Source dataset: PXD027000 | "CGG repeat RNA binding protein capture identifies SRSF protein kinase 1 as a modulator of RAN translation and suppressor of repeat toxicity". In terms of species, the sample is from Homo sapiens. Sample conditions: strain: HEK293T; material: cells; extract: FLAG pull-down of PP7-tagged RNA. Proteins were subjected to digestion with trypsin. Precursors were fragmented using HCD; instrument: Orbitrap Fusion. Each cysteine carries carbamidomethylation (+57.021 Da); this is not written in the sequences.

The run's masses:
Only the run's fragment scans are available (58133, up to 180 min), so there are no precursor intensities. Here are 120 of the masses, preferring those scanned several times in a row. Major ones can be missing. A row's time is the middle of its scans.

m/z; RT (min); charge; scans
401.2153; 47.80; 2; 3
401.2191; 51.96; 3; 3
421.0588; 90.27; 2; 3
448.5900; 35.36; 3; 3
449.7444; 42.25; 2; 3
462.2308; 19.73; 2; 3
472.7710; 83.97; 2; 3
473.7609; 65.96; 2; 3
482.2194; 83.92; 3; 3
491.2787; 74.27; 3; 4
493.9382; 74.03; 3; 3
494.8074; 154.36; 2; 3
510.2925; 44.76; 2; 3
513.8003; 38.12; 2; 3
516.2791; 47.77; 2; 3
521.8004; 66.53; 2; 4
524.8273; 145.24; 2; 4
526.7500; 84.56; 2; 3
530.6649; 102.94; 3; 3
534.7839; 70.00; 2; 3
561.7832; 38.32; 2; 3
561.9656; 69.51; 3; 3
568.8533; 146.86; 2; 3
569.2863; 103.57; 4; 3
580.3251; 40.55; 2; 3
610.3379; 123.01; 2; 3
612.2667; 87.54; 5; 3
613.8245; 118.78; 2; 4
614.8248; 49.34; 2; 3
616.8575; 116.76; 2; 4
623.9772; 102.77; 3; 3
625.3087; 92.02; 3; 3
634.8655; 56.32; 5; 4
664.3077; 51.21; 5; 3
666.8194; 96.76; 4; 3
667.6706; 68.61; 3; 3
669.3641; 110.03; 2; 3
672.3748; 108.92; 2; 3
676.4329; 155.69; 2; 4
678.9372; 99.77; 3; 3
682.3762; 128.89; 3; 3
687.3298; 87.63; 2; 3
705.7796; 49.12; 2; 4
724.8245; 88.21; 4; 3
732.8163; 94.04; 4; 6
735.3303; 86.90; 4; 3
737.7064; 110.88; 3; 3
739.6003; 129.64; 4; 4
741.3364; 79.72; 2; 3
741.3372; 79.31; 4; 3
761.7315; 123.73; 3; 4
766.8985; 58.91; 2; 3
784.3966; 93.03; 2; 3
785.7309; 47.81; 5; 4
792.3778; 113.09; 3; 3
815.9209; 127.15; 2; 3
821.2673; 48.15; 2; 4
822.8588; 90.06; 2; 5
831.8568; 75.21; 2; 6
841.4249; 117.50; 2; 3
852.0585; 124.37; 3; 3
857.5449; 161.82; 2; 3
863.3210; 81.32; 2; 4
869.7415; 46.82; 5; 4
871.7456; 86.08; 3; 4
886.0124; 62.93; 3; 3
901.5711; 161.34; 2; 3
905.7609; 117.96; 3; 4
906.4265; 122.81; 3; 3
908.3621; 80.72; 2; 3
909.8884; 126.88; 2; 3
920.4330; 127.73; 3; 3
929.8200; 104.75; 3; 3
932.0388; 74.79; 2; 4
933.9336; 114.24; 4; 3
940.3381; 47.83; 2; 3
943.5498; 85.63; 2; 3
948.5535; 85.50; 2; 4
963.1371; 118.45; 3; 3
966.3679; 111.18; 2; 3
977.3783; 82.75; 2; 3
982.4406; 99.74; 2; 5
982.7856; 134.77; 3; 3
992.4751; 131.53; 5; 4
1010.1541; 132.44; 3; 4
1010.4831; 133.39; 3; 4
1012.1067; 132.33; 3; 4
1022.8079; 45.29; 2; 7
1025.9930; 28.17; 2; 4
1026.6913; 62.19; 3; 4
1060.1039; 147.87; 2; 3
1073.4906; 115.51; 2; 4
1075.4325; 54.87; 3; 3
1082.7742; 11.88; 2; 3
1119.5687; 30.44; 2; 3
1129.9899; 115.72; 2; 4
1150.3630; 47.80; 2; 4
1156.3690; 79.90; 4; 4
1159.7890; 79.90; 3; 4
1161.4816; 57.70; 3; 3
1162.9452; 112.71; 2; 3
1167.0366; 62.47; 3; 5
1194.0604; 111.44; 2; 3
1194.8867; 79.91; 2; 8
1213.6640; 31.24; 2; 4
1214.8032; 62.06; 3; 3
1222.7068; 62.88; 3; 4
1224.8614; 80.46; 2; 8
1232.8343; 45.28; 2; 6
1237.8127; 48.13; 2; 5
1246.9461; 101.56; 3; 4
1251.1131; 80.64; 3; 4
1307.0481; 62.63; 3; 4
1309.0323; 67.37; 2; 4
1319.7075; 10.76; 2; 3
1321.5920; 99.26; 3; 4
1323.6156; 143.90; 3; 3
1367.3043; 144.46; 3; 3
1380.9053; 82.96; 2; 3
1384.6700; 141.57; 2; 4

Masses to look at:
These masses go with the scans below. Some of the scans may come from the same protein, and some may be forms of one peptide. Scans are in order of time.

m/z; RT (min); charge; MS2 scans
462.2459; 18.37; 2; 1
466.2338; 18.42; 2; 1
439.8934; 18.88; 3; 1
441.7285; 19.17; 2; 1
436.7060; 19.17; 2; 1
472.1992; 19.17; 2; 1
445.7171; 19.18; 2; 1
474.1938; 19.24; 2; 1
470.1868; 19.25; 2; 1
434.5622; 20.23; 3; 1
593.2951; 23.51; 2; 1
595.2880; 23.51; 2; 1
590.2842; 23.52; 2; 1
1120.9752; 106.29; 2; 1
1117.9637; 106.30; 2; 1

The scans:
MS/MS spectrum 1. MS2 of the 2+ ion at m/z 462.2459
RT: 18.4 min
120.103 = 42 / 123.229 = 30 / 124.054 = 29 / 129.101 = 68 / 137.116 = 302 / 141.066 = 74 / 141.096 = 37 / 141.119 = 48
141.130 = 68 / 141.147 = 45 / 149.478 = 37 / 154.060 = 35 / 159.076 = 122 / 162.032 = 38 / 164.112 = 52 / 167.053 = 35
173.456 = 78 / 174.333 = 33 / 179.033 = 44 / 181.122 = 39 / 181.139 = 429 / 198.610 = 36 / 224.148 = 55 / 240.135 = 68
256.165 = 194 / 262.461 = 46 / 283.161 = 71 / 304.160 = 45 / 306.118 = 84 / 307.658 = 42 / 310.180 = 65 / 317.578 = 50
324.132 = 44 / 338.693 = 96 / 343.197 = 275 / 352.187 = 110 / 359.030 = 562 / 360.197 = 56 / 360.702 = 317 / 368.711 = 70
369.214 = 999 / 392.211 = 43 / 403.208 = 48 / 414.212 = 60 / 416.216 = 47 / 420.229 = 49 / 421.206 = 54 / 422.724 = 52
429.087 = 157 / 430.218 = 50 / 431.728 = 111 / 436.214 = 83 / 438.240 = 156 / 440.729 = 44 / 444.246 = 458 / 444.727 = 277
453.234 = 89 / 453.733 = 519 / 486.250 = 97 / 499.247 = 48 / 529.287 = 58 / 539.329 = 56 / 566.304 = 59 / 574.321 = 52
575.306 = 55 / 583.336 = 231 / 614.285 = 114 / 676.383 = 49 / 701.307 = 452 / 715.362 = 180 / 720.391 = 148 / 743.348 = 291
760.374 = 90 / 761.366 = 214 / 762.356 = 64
Top hit: GEHR(+6.02)QER(+6.02)
ID confidence: 99%
Next best: none
From: RNA-binding protein EWS (EWSR1, Q01844)
Fragment matches: y5²⁺ = 369.214; precursor-NH3²⁺ = 453.733; y1 = 181.139; y5-NH3²⁺ = 360.702; b6 = 743.348; y4-NH3 = 583.336; a6 = 715.362; y3 = 438.240; y5-NH3 = 720.391; a2 = 159.076; b4 = 486.250; b3-H2O = 306.118; y2 = 310.180; y1-NH3 = 164.112; y3-H2O = 420.229; b3 = 324.132; b5²⁺ = 307.658

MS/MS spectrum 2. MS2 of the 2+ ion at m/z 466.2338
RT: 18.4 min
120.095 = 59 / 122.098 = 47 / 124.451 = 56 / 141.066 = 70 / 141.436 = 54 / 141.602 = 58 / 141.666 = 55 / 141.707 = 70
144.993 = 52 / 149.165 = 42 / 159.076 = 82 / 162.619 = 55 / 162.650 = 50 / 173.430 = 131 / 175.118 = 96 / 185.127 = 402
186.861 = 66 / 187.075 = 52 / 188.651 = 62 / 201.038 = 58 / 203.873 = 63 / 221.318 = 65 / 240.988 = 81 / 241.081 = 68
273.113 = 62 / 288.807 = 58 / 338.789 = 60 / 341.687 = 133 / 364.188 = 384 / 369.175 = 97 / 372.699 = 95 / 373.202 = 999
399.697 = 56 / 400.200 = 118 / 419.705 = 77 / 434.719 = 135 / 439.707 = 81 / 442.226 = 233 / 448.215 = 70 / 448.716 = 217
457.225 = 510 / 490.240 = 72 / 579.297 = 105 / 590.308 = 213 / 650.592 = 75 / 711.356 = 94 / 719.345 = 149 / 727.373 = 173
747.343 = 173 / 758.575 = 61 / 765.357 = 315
Top hit: GEHR(+10.01)QER(+10.01)
ID confidence: 80%
Next best: none of these, probability 20%
From: RNA-binding protein EWS (EWSR1, Q01844), if the peptide is right
Fragment matches: y5²⁺ = 373.202; precursor-H2O²⁺ = 457.225; y1 = 185.127; y3 = 442.226; b6 = 747.343; a6 = 719.345; a2 = 159.076; b4 = 490.240; b2 = 187.075

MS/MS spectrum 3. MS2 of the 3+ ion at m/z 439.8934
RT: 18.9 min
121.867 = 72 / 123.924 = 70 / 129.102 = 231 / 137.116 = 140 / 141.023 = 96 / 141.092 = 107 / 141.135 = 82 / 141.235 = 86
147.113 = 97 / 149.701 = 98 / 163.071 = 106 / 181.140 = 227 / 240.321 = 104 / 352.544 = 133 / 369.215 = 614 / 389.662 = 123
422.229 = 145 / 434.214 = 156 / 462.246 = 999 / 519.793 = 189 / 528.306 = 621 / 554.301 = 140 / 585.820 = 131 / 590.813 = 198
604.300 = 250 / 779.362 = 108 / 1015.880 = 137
Top hit: M(+15.99)DK(+4.03)GEHR(+6.02)QER(+6.02)
ID confidence: 99%
Next best: none
From: RNA-binding protein EWS (EWSR1, Q01844)
Fragment matches: y7²⁺ = 462.246; y8²⁺ = 528.306; y5²⁺ = 369.215; y1 = 181.140; y8-NH3²⁺ = 519.793; y9²⁺ = 585.820

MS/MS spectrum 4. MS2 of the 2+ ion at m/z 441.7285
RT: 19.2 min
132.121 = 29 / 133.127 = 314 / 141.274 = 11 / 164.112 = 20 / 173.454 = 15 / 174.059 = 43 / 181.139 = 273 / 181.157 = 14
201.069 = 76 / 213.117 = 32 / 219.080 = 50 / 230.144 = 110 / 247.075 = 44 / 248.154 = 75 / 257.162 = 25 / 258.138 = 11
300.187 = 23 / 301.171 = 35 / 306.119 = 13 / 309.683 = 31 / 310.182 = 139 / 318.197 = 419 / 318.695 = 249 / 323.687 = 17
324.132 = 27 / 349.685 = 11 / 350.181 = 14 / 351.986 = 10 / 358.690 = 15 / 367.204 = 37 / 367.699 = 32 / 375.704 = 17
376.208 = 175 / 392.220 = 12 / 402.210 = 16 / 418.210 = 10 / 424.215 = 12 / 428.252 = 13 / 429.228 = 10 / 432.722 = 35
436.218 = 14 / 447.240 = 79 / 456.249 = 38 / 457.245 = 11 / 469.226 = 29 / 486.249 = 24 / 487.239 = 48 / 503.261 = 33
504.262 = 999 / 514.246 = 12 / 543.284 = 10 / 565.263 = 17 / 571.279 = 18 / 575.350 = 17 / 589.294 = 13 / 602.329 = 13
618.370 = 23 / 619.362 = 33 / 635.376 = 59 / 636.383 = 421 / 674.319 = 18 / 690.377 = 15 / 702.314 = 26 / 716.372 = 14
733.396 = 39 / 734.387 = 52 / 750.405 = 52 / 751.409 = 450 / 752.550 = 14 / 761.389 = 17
Top hit: MDK(+4.03)GEHR(+6.02)
ID confidence: 99%
Next best: none
From: RNA-binding protein EWS (EWSR1, Q01844)
Fragment matches: y4 = 504.262; y6 = 751.409; y5 = 636.383; y2 = 318.197; y1 = 181.139; y5²⁺ = 318.695; y6²⁺ = 376.208; y5-NH3²⁺ = 310.182; y3 = 447.240; int. DK(+4.03) = 248.154; y6-NH3 = 734.387; a2 = 219.080; y4-NH3 = 487.239; b2 = 247.075; y6-H2O = 733.396; int. K(+4.03)GEH = 456.249; y6-H2O²⁺ = 367.204; precursor-H2O²⁺ = 432.722; y2-NH3 = 301.171; y5-NH3 = 619.362; y6-NH3²⁺ = 367.699; int. GEH = 324.132; b6 = 702.314; y4-H2O = 486.249; y5-H2O = 618.370; y2-H2O = 300.187; y1-NH3 = 164.112; a6 = 674.319; b5 = 565.263; b4 = 436.218; int. GEH-H2O = 306.119; y3-H2O = 429.228; b4-H2O = 418.210

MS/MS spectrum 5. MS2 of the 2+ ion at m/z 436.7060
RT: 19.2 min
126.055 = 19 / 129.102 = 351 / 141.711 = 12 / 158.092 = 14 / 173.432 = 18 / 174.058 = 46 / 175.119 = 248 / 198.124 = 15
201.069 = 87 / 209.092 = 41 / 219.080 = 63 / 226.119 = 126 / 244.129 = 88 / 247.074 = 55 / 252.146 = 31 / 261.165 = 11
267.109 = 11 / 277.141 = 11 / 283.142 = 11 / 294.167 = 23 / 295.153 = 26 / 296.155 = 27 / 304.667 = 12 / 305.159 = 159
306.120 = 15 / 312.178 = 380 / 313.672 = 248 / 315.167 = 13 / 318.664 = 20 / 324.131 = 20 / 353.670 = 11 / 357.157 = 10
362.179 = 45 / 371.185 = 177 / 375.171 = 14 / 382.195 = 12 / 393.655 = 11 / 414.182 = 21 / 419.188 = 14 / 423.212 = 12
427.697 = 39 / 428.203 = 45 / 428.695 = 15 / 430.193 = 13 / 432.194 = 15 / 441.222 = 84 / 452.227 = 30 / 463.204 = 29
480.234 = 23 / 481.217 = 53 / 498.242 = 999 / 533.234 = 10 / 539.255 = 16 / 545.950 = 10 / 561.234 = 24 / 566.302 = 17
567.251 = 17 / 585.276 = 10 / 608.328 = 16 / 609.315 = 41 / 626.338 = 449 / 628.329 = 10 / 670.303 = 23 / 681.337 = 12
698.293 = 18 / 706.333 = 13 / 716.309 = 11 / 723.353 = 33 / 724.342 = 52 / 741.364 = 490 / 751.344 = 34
Against scan 4, the neutral mass is about 10.04 Da lighter. Recurring here: scan 4's b2. Moved by the same mass, divided by the ion's charge: that scan's y5 to 626.338, y5²⁺ to 313.672, y6 to 741.364, y6²⁺ to 371.185.
Top hit: MDKGEHR
ID confidence: 99%
Next best: none
From: RNA-binding protein EWS (EWSR1, Q01844)
Fragment matches: y4 = 498.242; y6 = 741.364; y5 = 626.338; y2 = 312.178; y5²⁺ = 313.672; y1 = 175.119; y6²⁺ = 371.185; y5-NH3²⁺ = 305.159; int. DK = 244.129; y3 = 441.222; a2 = 219.080; b2 = 247.074; y4-NH3 = 481.217; y6-NH3 = 724.342; y6-H2O²⁺ = 362.179; y5-NH3 = 609.315; precursor-H2O²⁺ = 427.697; y6-H2O = 723.353; int. KGEH = 452.227; y2-NH3 = 295.153; b5 = 561.234; y4-H2O = 480.234; a6 = 670.303; y2-H2O = 294.167; b4-H2O = 414.182; int. GEH = 324.131; b6 = 698.293; y5-H2O = 608.328; int. GEH-H2O = 306.120; b4 = 432.194; y1-NH3 = 158.092; b3 = 375.171; int. DKGE = 430.193; int. KGE = 315.167; y3-H2O = 423.212; y5-H2O²⁺ = 304.667; int. EH = 267.109; b3-H2O = 357.157

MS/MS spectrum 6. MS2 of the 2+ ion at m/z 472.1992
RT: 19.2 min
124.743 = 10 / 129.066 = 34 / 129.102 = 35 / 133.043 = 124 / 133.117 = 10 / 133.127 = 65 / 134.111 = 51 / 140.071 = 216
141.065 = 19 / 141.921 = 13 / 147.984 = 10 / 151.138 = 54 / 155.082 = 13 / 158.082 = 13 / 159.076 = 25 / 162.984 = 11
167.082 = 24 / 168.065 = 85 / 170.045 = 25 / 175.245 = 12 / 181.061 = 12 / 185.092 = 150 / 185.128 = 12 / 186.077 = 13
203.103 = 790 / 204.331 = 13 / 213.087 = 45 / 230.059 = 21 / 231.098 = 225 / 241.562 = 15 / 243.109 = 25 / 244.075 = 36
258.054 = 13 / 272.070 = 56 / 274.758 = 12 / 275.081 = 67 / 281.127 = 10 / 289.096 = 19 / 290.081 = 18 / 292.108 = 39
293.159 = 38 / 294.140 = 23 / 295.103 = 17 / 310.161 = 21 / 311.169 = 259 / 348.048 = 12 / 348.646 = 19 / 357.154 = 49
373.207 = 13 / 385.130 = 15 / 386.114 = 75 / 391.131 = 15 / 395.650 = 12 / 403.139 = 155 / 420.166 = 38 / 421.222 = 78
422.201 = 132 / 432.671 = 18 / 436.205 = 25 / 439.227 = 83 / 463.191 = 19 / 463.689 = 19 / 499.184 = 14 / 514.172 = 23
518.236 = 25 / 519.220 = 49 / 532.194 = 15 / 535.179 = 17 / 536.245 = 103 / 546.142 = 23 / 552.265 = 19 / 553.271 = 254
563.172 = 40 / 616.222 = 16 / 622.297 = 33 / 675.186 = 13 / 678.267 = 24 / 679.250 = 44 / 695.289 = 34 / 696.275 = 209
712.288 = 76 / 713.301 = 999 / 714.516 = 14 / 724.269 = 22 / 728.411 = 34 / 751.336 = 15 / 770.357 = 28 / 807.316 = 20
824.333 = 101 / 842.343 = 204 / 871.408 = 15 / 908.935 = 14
Top hit: TECNQCK(+4.03)
ID confidence: 99%
Next best: none
From: RNA-binding protein EWS (EWSR1, Q01844)
Fragment matches: y5 = 713.301; a2 = 203.103; y2 = 311.169; y4 = 553.271; b2 = 231.098; y5-NH3 = 696.275; y6 = 842.343; int. CNQ = 403.139; y3-NH3 = 422.201; immonium C(cam) = 133.043; y4-NH3 = 536.245; y6-H2O = 824.333; y3 = 439.227; int. CN = 275.081; y1-H2O = 133.127; int. EC-H2O = 272.070; y1 = 151.138; y1-NH3 = 134.111; y5²⁺ = 357.154; b2-H2O = 213.087; int. CNQC = 563.172; y2-H2O = 293.159; int. NQ = 243.109; y2-NH3 = 294.140; precursor-NH3²⁺ = 463.689; int. QC = 289.096; precursor-H2O²⁺ = 463.191; int. EC = 290.081; b3 = 391.131

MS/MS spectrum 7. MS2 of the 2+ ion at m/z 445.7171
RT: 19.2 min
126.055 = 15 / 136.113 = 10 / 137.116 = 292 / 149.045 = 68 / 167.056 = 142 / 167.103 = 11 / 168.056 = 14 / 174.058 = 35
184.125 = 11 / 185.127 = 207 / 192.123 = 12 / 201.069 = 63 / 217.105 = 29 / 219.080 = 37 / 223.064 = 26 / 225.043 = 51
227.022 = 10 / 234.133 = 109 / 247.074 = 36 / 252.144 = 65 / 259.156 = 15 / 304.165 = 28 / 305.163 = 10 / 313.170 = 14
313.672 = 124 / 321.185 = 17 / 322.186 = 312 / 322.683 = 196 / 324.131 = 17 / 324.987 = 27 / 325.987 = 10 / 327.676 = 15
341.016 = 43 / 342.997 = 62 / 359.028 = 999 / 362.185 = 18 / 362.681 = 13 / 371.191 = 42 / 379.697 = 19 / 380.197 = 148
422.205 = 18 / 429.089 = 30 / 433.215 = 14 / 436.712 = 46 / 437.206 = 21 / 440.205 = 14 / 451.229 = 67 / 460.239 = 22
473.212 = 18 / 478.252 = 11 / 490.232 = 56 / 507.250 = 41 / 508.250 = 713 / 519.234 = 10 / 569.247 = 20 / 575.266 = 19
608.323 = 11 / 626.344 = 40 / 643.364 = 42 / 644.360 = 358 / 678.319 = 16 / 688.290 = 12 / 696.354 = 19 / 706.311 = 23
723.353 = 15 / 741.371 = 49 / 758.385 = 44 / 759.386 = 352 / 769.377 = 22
Compared with scan 5, this peptide measures about 18.02 Da heavier. Shared peaks include that scan's b2. Shifted by that mass, divided by the ion's charge: scan 5's y5 to 644.360, y5²⁺ to 322.683, y6 to 759.386, y6²⁺ to 380.197.
Top hit: MDK(+8.01)GEHR(+10.01)
ID confidence: 99%
Next best: none
From: RNA-binding protein EWS (EWSR1, Q01844)
Fragment matches: y4 = 508.250; y5 = 644.360; y6 = 759.386; y2 = 322.186; y1 = 185.127; y5²⁺ = 322.683; y6²⁺ = 380.197; y3 = 451.229; int. DK(+8.01) = 252.144; y6-H2O = 741.371; precursor-H2O²⁺ = 436.712; y6-H2O²⁺ = 371.191; y5-H2O = 626.344; a2 = 219.080; b2 = 247.074; b6 = 706.311; int. K(+8.01)GEH = 460.239; precursor-NH3²⁺ = 437.206; b5 = 569.247; int. GEH = 324.131; y3-H2O = 433.215; b4 = 440.205; b6-H2O = 688.290; y2-NH3 = 305.163

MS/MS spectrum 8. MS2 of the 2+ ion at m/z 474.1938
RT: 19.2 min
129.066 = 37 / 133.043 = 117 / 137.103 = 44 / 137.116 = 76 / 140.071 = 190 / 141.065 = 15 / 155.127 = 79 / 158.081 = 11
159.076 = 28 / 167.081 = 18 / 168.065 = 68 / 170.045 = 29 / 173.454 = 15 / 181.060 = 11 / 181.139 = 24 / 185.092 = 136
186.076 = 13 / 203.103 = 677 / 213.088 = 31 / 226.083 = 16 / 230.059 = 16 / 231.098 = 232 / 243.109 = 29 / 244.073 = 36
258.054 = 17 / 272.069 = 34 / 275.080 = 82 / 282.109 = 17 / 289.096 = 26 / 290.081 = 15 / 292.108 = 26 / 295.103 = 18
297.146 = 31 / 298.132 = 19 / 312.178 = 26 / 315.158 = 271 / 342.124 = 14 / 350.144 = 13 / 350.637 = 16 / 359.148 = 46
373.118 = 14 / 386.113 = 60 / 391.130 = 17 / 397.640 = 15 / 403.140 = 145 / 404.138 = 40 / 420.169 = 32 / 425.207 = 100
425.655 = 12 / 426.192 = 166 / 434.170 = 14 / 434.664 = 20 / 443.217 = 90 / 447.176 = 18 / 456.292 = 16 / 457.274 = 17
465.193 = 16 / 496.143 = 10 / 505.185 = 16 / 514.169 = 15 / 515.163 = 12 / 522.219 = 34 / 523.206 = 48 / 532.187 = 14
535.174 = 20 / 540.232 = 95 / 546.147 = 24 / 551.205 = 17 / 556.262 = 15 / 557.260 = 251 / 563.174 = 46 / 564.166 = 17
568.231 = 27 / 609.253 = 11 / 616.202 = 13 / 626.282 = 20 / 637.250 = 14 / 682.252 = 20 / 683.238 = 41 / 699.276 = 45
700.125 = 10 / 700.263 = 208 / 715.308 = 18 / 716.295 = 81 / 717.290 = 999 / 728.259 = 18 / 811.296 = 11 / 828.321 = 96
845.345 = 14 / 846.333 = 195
Against scan 6, this peptide measures about 3.99 Da heavier. Recurring here: that scan's b2 and b3. Moved by the same mass: that scan's y1 to 155.127, y2 to 315.158, y3 to 443.217, y4 to 557.260, y5 to 717.290.
Top hit: TECNQCK(+8.01)
ID confidence: 99%
Next best: none
From: RNA-binding protein EWS (EWSR1, Q01844)
Fragment matches: y5 = 717.290; a2 = 203.103; y2 = 315.158; y4 = 557.260; b2 = 231.098; y5-NH3 = 700.263; y6 = 846.333; y3-NH3 = 426.192; int. CNQ = 403.140; immonium C(cam) = 133.043; y3-H2O = 425.207; y6-H2O = 828.321; y4-NH3 = 540.232; y3 = 443.217; int. CN = 275.080; y1 = 155.127; y1-H2O = 137.116; int. CNQC = 563.174; y5²⁺ = 359.148; int. EC-H2O = 272.069; b2-H2O = 213.088; y2-H2O = 297.146; int. NQ = 243.109; int. QC = 289.096; y2-NH3 = 298.132; b3 = 391.130; precursor-H2O²⁺ = 465.193; y5-NH3²⁺ = 350.637; int. EC = 290.081; b3-H2O = 373.118; b5-NH3 = 616.202

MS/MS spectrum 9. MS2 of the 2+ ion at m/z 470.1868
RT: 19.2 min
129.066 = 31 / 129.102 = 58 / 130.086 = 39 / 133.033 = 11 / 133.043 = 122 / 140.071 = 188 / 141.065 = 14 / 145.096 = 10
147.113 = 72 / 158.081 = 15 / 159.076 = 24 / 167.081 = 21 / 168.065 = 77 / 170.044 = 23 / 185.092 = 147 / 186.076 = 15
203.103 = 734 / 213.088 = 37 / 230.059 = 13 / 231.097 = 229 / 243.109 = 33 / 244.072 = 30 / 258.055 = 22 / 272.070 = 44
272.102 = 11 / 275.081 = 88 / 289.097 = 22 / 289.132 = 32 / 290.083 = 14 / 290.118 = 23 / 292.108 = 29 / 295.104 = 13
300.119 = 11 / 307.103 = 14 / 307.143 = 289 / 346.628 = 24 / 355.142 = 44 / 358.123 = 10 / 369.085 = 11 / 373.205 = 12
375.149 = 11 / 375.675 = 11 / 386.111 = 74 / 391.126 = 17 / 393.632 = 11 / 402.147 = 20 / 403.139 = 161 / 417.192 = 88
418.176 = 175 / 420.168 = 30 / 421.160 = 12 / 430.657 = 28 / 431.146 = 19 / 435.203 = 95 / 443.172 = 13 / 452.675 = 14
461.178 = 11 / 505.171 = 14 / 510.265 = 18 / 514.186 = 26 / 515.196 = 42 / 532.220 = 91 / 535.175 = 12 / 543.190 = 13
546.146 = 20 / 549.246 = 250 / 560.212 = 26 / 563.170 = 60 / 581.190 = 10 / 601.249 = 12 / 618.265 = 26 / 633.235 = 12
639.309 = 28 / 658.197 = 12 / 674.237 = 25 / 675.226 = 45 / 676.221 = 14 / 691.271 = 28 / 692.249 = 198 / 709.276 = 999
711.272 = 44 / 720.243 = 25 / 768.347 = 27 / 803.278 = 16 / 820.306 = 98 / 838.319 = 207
Relative to scan 6, this peptide measures about 4.02 Da lighter. Shared peaks include scan 6's b2 and b3. Moved by the same mass: scan 6's y1 to 147.113, y2 to 307.143, y3 to 435.203, y4 to 549.246, y5 to 709.276.
Top hit: TECNQCK
ID confidence: 99%
Next best: none
From: RNA-binding protein EWS (EWSR1, Q01844)
Fragment matches: y5 = 709.276; a2 = 203.103; y2 = 307.143; y4 = 549.246; b2 = 231.097; y6 = 838.319; y5-NH3 = 692.249; y3-NH3 = 418.176; int. CNQ = 403.139; immonium C(cam) = 133.043; y6-H2O = 820.306; y3 = 435.203; y4-NH3 = 532.220; y3-H2O = 417.192; int. CN = 275.081; y1 = 147.113; int. CNQC = 563.170; y1-H2O = 129.102; int. EC-H2O = 272.070; y5²⁺ = 355.142; y1-NH3 = 130.086; b2-H2O = 213.088; int. NQ = 243.109; y2-H2O = 289.132; y5-NH3²⁺ = 346.628; y2-NH3 = 290.118; int. QC = 289.097; b3 = 391.126; int. EC = 290.083; b4 = 505.171; b5 = 633.235; precursor-H2O²⁺ = 461.178

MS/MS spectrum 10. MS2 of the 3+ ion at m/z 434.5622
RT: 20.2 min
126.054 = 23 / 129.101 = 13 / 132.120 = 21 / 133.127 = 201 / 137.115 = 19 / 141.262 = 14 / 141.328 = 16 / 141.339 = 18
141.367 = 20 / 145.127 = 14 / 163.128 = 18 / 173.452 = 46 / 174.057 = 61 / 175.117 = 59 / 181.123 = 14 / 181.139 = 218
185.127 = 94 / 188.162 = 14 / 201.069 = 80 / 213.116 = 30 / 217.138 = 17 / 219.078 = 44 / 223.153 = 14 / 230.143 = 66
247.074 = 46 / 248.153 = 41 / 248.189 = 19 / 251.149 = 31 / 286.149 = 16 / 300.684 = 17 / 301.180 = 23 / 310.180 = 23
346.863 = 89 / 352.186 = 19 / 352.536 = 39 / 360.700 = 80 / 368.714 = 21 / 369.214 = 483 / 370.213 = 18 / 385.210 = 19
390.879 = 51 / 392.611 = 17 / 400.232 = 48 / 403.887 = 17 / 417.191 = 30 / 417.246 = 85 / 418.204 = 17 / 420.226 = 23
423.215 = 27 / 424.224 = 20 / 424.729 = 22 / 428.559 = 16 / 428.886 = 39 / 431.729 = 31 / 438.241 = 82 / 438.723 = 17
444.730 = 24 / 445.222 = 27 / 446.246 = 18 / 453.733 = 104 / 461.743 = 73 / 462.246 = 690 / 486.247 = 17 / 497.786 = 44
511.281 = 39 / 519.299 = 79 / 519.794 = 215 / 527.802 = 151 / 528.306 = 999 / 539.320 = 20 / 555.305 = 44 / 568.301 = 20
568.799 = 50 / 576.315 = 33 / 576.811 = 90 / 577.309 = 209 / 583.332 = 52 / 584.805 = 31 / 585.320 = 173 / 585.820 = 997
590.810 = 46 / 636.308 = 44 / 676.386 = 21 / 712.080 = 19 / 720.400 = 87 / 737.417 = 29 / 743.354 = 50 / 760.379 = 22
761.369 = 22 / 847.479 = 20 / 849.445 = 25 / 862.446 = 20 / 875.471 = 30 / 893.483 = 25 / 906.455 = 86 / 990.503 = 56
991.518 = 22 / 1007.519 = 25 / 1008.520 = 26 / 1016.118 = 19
Against scan 3, the neutral mass is about 15.99 Da lighter. Recurring here: scan 3's y1, y5²⁺, y7²⁺, y8²⁺ and y9²⁺.
Top hit: MDK(+4.03)GEHR(+6.02)QER(+6.02)
ID confidence: 99%
Next best: none
From: RNA-binding protein EWS (EWSR1, Q01844)
Fragment matches: y8²⁺ = 528.306; y9²⁺ = 585.820; y7²⁺ = 462.246; y5²⁺ = 369.214; y1 = 181.139; y8-NH3²⁺ = 519.794; y9-NH3²⁺ = 577.309; y7-NH3²⁺ = 453.733; y9-H2O²⁺ = 576.811; y5-NH3 = 720.400; y7-NH3 = 906.455; y3 = 438.241; y5-NH3²⁺ = 360.700; y8-H2O²⁺ = 519.299; y4-NH3 = 583.332; b2 = 247.074; a2 = 219.078; int. DK(+4.03) = 248.153; precursor-NH3³⁺ = 428.886; y5 = 737.417; y3-H2O = 420.226; y2 = 310.180; y6-H2O²⁺ = 424.729; y1-H2O = 163.128; b4-H2O = 418.204; y4²⁺ = 300.684; precursor-H2O³⁺ = 428.559

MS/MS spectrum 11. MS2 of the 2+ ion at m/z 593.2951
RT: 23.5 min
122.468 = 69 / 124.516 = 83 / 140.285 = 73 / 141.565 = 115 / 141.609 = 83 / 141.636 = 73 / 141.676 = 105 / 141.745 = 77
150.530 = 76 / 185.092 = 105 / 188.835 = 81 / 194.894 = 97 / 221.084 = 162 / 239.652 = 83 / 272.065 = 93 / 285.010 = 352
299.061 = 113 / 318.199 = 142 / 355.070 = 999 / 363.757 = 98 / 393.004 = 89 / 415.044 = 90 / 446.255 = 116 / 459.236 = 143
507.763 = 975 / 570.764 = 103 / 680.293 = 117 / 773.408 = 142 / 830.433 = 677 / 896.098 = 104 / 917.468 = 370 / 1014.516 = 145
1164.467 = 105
Top hit: GNPSGGGNVQHR(+6.02)
ID confidence: 99%
Next best: none
From: RNA-binding protein EWS (EWSR1, Q01844)
Fragment matches: y10²⁺ = 507.763; y8 = 830.433; y9 = 917.468; y10 = 1014.516; y9²⁺ = 459.236; y7 = 773.408; y2 = 318.199; y3 = 446.255; int. PS = 185.092

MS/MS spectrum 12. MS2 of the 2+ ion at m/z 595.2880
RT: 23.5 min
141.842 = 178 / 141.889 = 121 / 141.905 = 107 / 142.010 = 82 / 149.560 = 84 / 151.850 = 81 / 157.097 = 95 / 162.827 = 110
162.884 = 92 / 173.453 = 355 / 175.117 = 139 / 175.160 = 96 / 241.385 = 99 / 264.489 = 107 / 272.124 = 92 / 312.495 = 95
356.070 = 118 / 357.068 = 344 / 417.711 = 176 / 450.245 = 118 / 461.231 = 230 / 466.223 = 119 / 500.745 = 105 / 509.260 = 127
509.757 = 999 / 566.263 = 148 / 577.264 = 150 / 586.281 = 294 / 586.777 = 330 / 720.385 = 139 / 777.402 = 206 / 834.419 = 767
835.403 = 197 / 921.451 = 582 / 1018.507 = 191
Relative to scan 11, this peptide measures about 3.99 Da heavier. Moved by the same mass, divided by the ion's charge: scan 11's y3 to 450.245, y7 to 777.402, y8 to 834.419, y9 to 921.451, y9²⁺ to 461.231.
Top hit: GNPSGGGNVQHR(+10.01)
ID confidence: 99%
Next best: none
From: RNA-binding protein EWS (EWSR1, Q01844)
Fragment matches: y10²⁺ = 509.757; y8 = 834.419; y9 = 921.451; precursor-NH3²⁺ = 586.777; precursor-H2O²⁺ = 586.281; y9²⁺ = 461.231; y7 = 777.402; y10 = 1018.507; y8²⁺ = 417.711; y6 = 720.385; y3 = 450.245; y10-H2O²⁺ = 500.745

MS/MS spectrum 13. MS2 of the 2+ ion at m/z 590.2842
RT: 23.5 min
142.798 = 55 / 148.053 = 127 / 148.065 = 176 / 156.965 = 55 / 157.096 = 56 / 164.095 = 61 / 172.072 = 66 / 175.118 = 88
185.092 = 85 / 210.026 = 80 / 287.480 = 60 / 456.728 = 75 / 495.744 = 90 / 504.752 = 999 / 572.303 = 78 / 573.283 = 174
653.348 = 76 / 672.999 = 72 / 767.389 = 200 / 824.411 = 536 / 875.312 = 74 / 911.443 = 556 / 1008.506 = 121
Compared with scan 11, the neutral mass is about 6.02 Da lighter. Shifted by that mass, divided by the ion's charge: scan 11's y7 to 767.389, y8 to 824.411, y9 to 911.443, y10²⁺ to 504.752.
Top hit: GNPSGGGNVQHR
ID confidence: 99%
Next best: none
From: RNA-binding protein EWS (EWSR1, Q01844)
Fragment matches: y10²⁺ = 504.752; y9 = 911.443; y8 = 824.411; y7 = 767.389; y10-H2O²⁺ = 495.744; y1 = 175.118; int. PS = 185.092; y5 = 653.348; b2 = 172.072; int. PS-CO = 157.096

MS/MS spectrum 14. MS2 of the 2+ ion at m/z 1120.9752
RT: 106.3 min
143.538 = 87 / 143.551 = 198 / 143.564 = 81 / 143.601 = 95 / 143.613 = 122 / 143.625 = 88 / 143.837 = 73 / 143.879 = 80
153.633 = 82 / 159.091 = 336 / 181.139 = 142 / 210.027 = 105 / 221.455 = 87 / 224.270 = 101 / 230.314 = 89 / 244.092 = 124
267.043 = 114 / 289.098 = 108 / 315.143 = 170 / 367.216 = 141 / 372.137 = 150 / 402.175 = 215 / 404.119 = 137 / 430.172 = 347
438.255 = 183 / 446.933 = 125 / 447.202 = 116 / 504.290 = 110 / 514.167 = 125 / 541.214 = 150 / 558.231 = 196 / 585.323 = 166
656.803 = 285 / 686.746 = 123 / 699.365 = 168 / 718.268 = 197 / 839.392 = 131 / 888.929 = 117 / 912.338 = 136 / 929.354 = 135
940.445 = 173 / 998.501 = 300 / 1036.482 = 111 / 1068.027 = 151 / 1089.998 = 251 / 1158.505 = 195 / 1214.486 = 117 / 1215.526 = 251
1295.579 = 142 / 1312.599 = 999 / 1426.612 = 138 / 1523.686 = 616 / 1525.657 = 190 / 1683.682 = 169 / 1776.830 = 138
Top hit: AGDWQCPNPGCGNQNFAWR(+6.02)
ID confidence: 99%
Next best: none
From: RNA-binding protein EWS (EWSR1, Q01844)
Fragment matches: y11 = 1312.599; y13 = 1523.686; b4 = 430.172; immonium W = 159.091; y8 = 998.501; y11²⁺ = 656.803; y10 = 1215.526; a4 = 402.175; b6 = 718.268; b5 = 558.231; y9 = 1158.505; y3 = 438.255; int. WQ = 315.143; y5 = 699.365; y4 = 585.323; y11-NH3 = 1295.579; y1 = 181.139; y2 = 367.216; y12 = 1426.612; b8-NH3 = 912.338; b8 = 929.354; b3 = 244.092; int. QC = 289.098

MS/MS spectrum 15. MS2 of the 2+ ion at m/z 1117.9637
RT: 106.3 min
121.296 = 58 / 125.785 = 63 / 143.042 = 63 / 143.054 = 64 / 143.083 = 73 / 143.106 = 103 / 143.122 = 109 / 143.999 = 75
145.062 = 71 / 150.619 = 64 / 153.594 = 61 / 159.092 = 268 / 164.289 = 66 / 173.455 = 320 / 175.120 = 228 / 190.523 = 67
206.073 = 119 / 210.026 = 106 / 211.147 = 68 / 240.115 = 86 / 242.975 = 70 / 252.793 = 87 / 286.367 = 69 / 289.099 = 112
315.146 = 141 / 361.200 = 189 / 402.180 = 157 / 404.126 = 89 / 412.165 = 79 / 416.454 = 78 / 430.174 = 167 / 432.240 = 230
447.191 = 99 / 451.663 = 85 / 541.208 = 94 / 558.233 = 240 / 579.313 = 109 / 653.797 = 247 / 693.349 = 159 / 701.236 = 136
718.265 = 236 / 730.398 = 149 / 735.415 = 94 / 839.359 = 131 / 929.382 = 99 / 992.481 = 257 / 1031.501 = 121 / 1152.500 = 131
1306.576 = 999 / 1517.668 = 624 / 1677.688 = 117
Against scan 14, this peptide measures about 6.02 Da lighter. The peaks in common include scan 14's b4, b5 and b6. Moved by the same mass: scan 14's y1 to 175.120, y2 to 361.200, y3 to 432.240, y4 to 579.313, y5 to 693.349.
Top hit: AGDWQCPNPGCGNQNFAWR
ID confidence: 99%
Next best: none
From: RNA-binding protein EWS (EWSR1, Q01844)
Fragment matches: y11 = 1306.576; y13 = 1517.668; immonium W = 159.092; y8 = 992.481; y11²⁺ = 653.797; b5 = 558.233; b6 = 718.265; y3 = 432.240; y1 = 175.120; y2 = 361.200; b4 = 430.174; y5 = 693.349; a4 = 402.180; int. WQ = 315.146; b6-NH3 = 701.236; y9 = 1152.500; y14²⁺ = 839.359; y14 = 1677.688; int. QC = 289.099; y4 = 579.313; b5-NH3 = 541.208; b4-H2O = 412.165

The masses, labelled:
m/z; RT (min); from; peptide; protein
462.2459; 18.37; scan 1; GEHR(+6.02)QER(+6.02); EWSR1
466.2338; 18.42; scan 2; GEHR(+10.01)QER(+10.01) (uncertain); EWSR1, if the peptide is right
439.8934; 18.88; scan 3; M(+15.99)DK(+4.03)GEHR(+6.02)QER(+6.02); EWSR1
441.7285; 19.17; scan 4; MDK(+4.03)GEHR(+6.02); EWSR1
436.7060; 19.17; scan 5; MDKGEHR; EWSR1
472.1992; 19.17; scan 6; TECNQCK(+4.03); EWSR1
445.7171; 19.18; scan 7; MDK(+8.01)GEHR(+10.01); EWSR1
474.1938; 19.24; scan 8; TECNQCK(+8.01); EWSR1
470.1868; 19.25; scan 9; TECNQCK; EWSR1
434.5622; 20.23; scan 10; MDK(+4.03)GEHR(+6.02)QER(+6.02); EWSR1
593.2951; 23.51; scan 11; GNPSGGGNVQHR(+6.02); EWSR1
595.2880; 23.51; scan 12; GNPSGGGNVQHR(+10.01); EWSR1
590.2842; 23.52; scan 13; GNPSGGGNVQHR; EWSR1
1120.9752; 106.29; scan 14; AGDWQCPNPGCGNQNFAWR(+6.02); EWSR1
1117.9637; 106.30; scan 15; AGDWQCPNPGCGNQNFAWR; EWSR1

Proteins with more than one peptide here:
- Scans 1, 3, 4, 5, 6, 7, 8, 9, 10, 11, 12, 13, 14 and 15: 6 peptides of RNA-binding protein EWS (EWSR1, Q01844). These scans cover residues 507-544 and 642-651 of its 656 residues. Scan 2 may belong here too.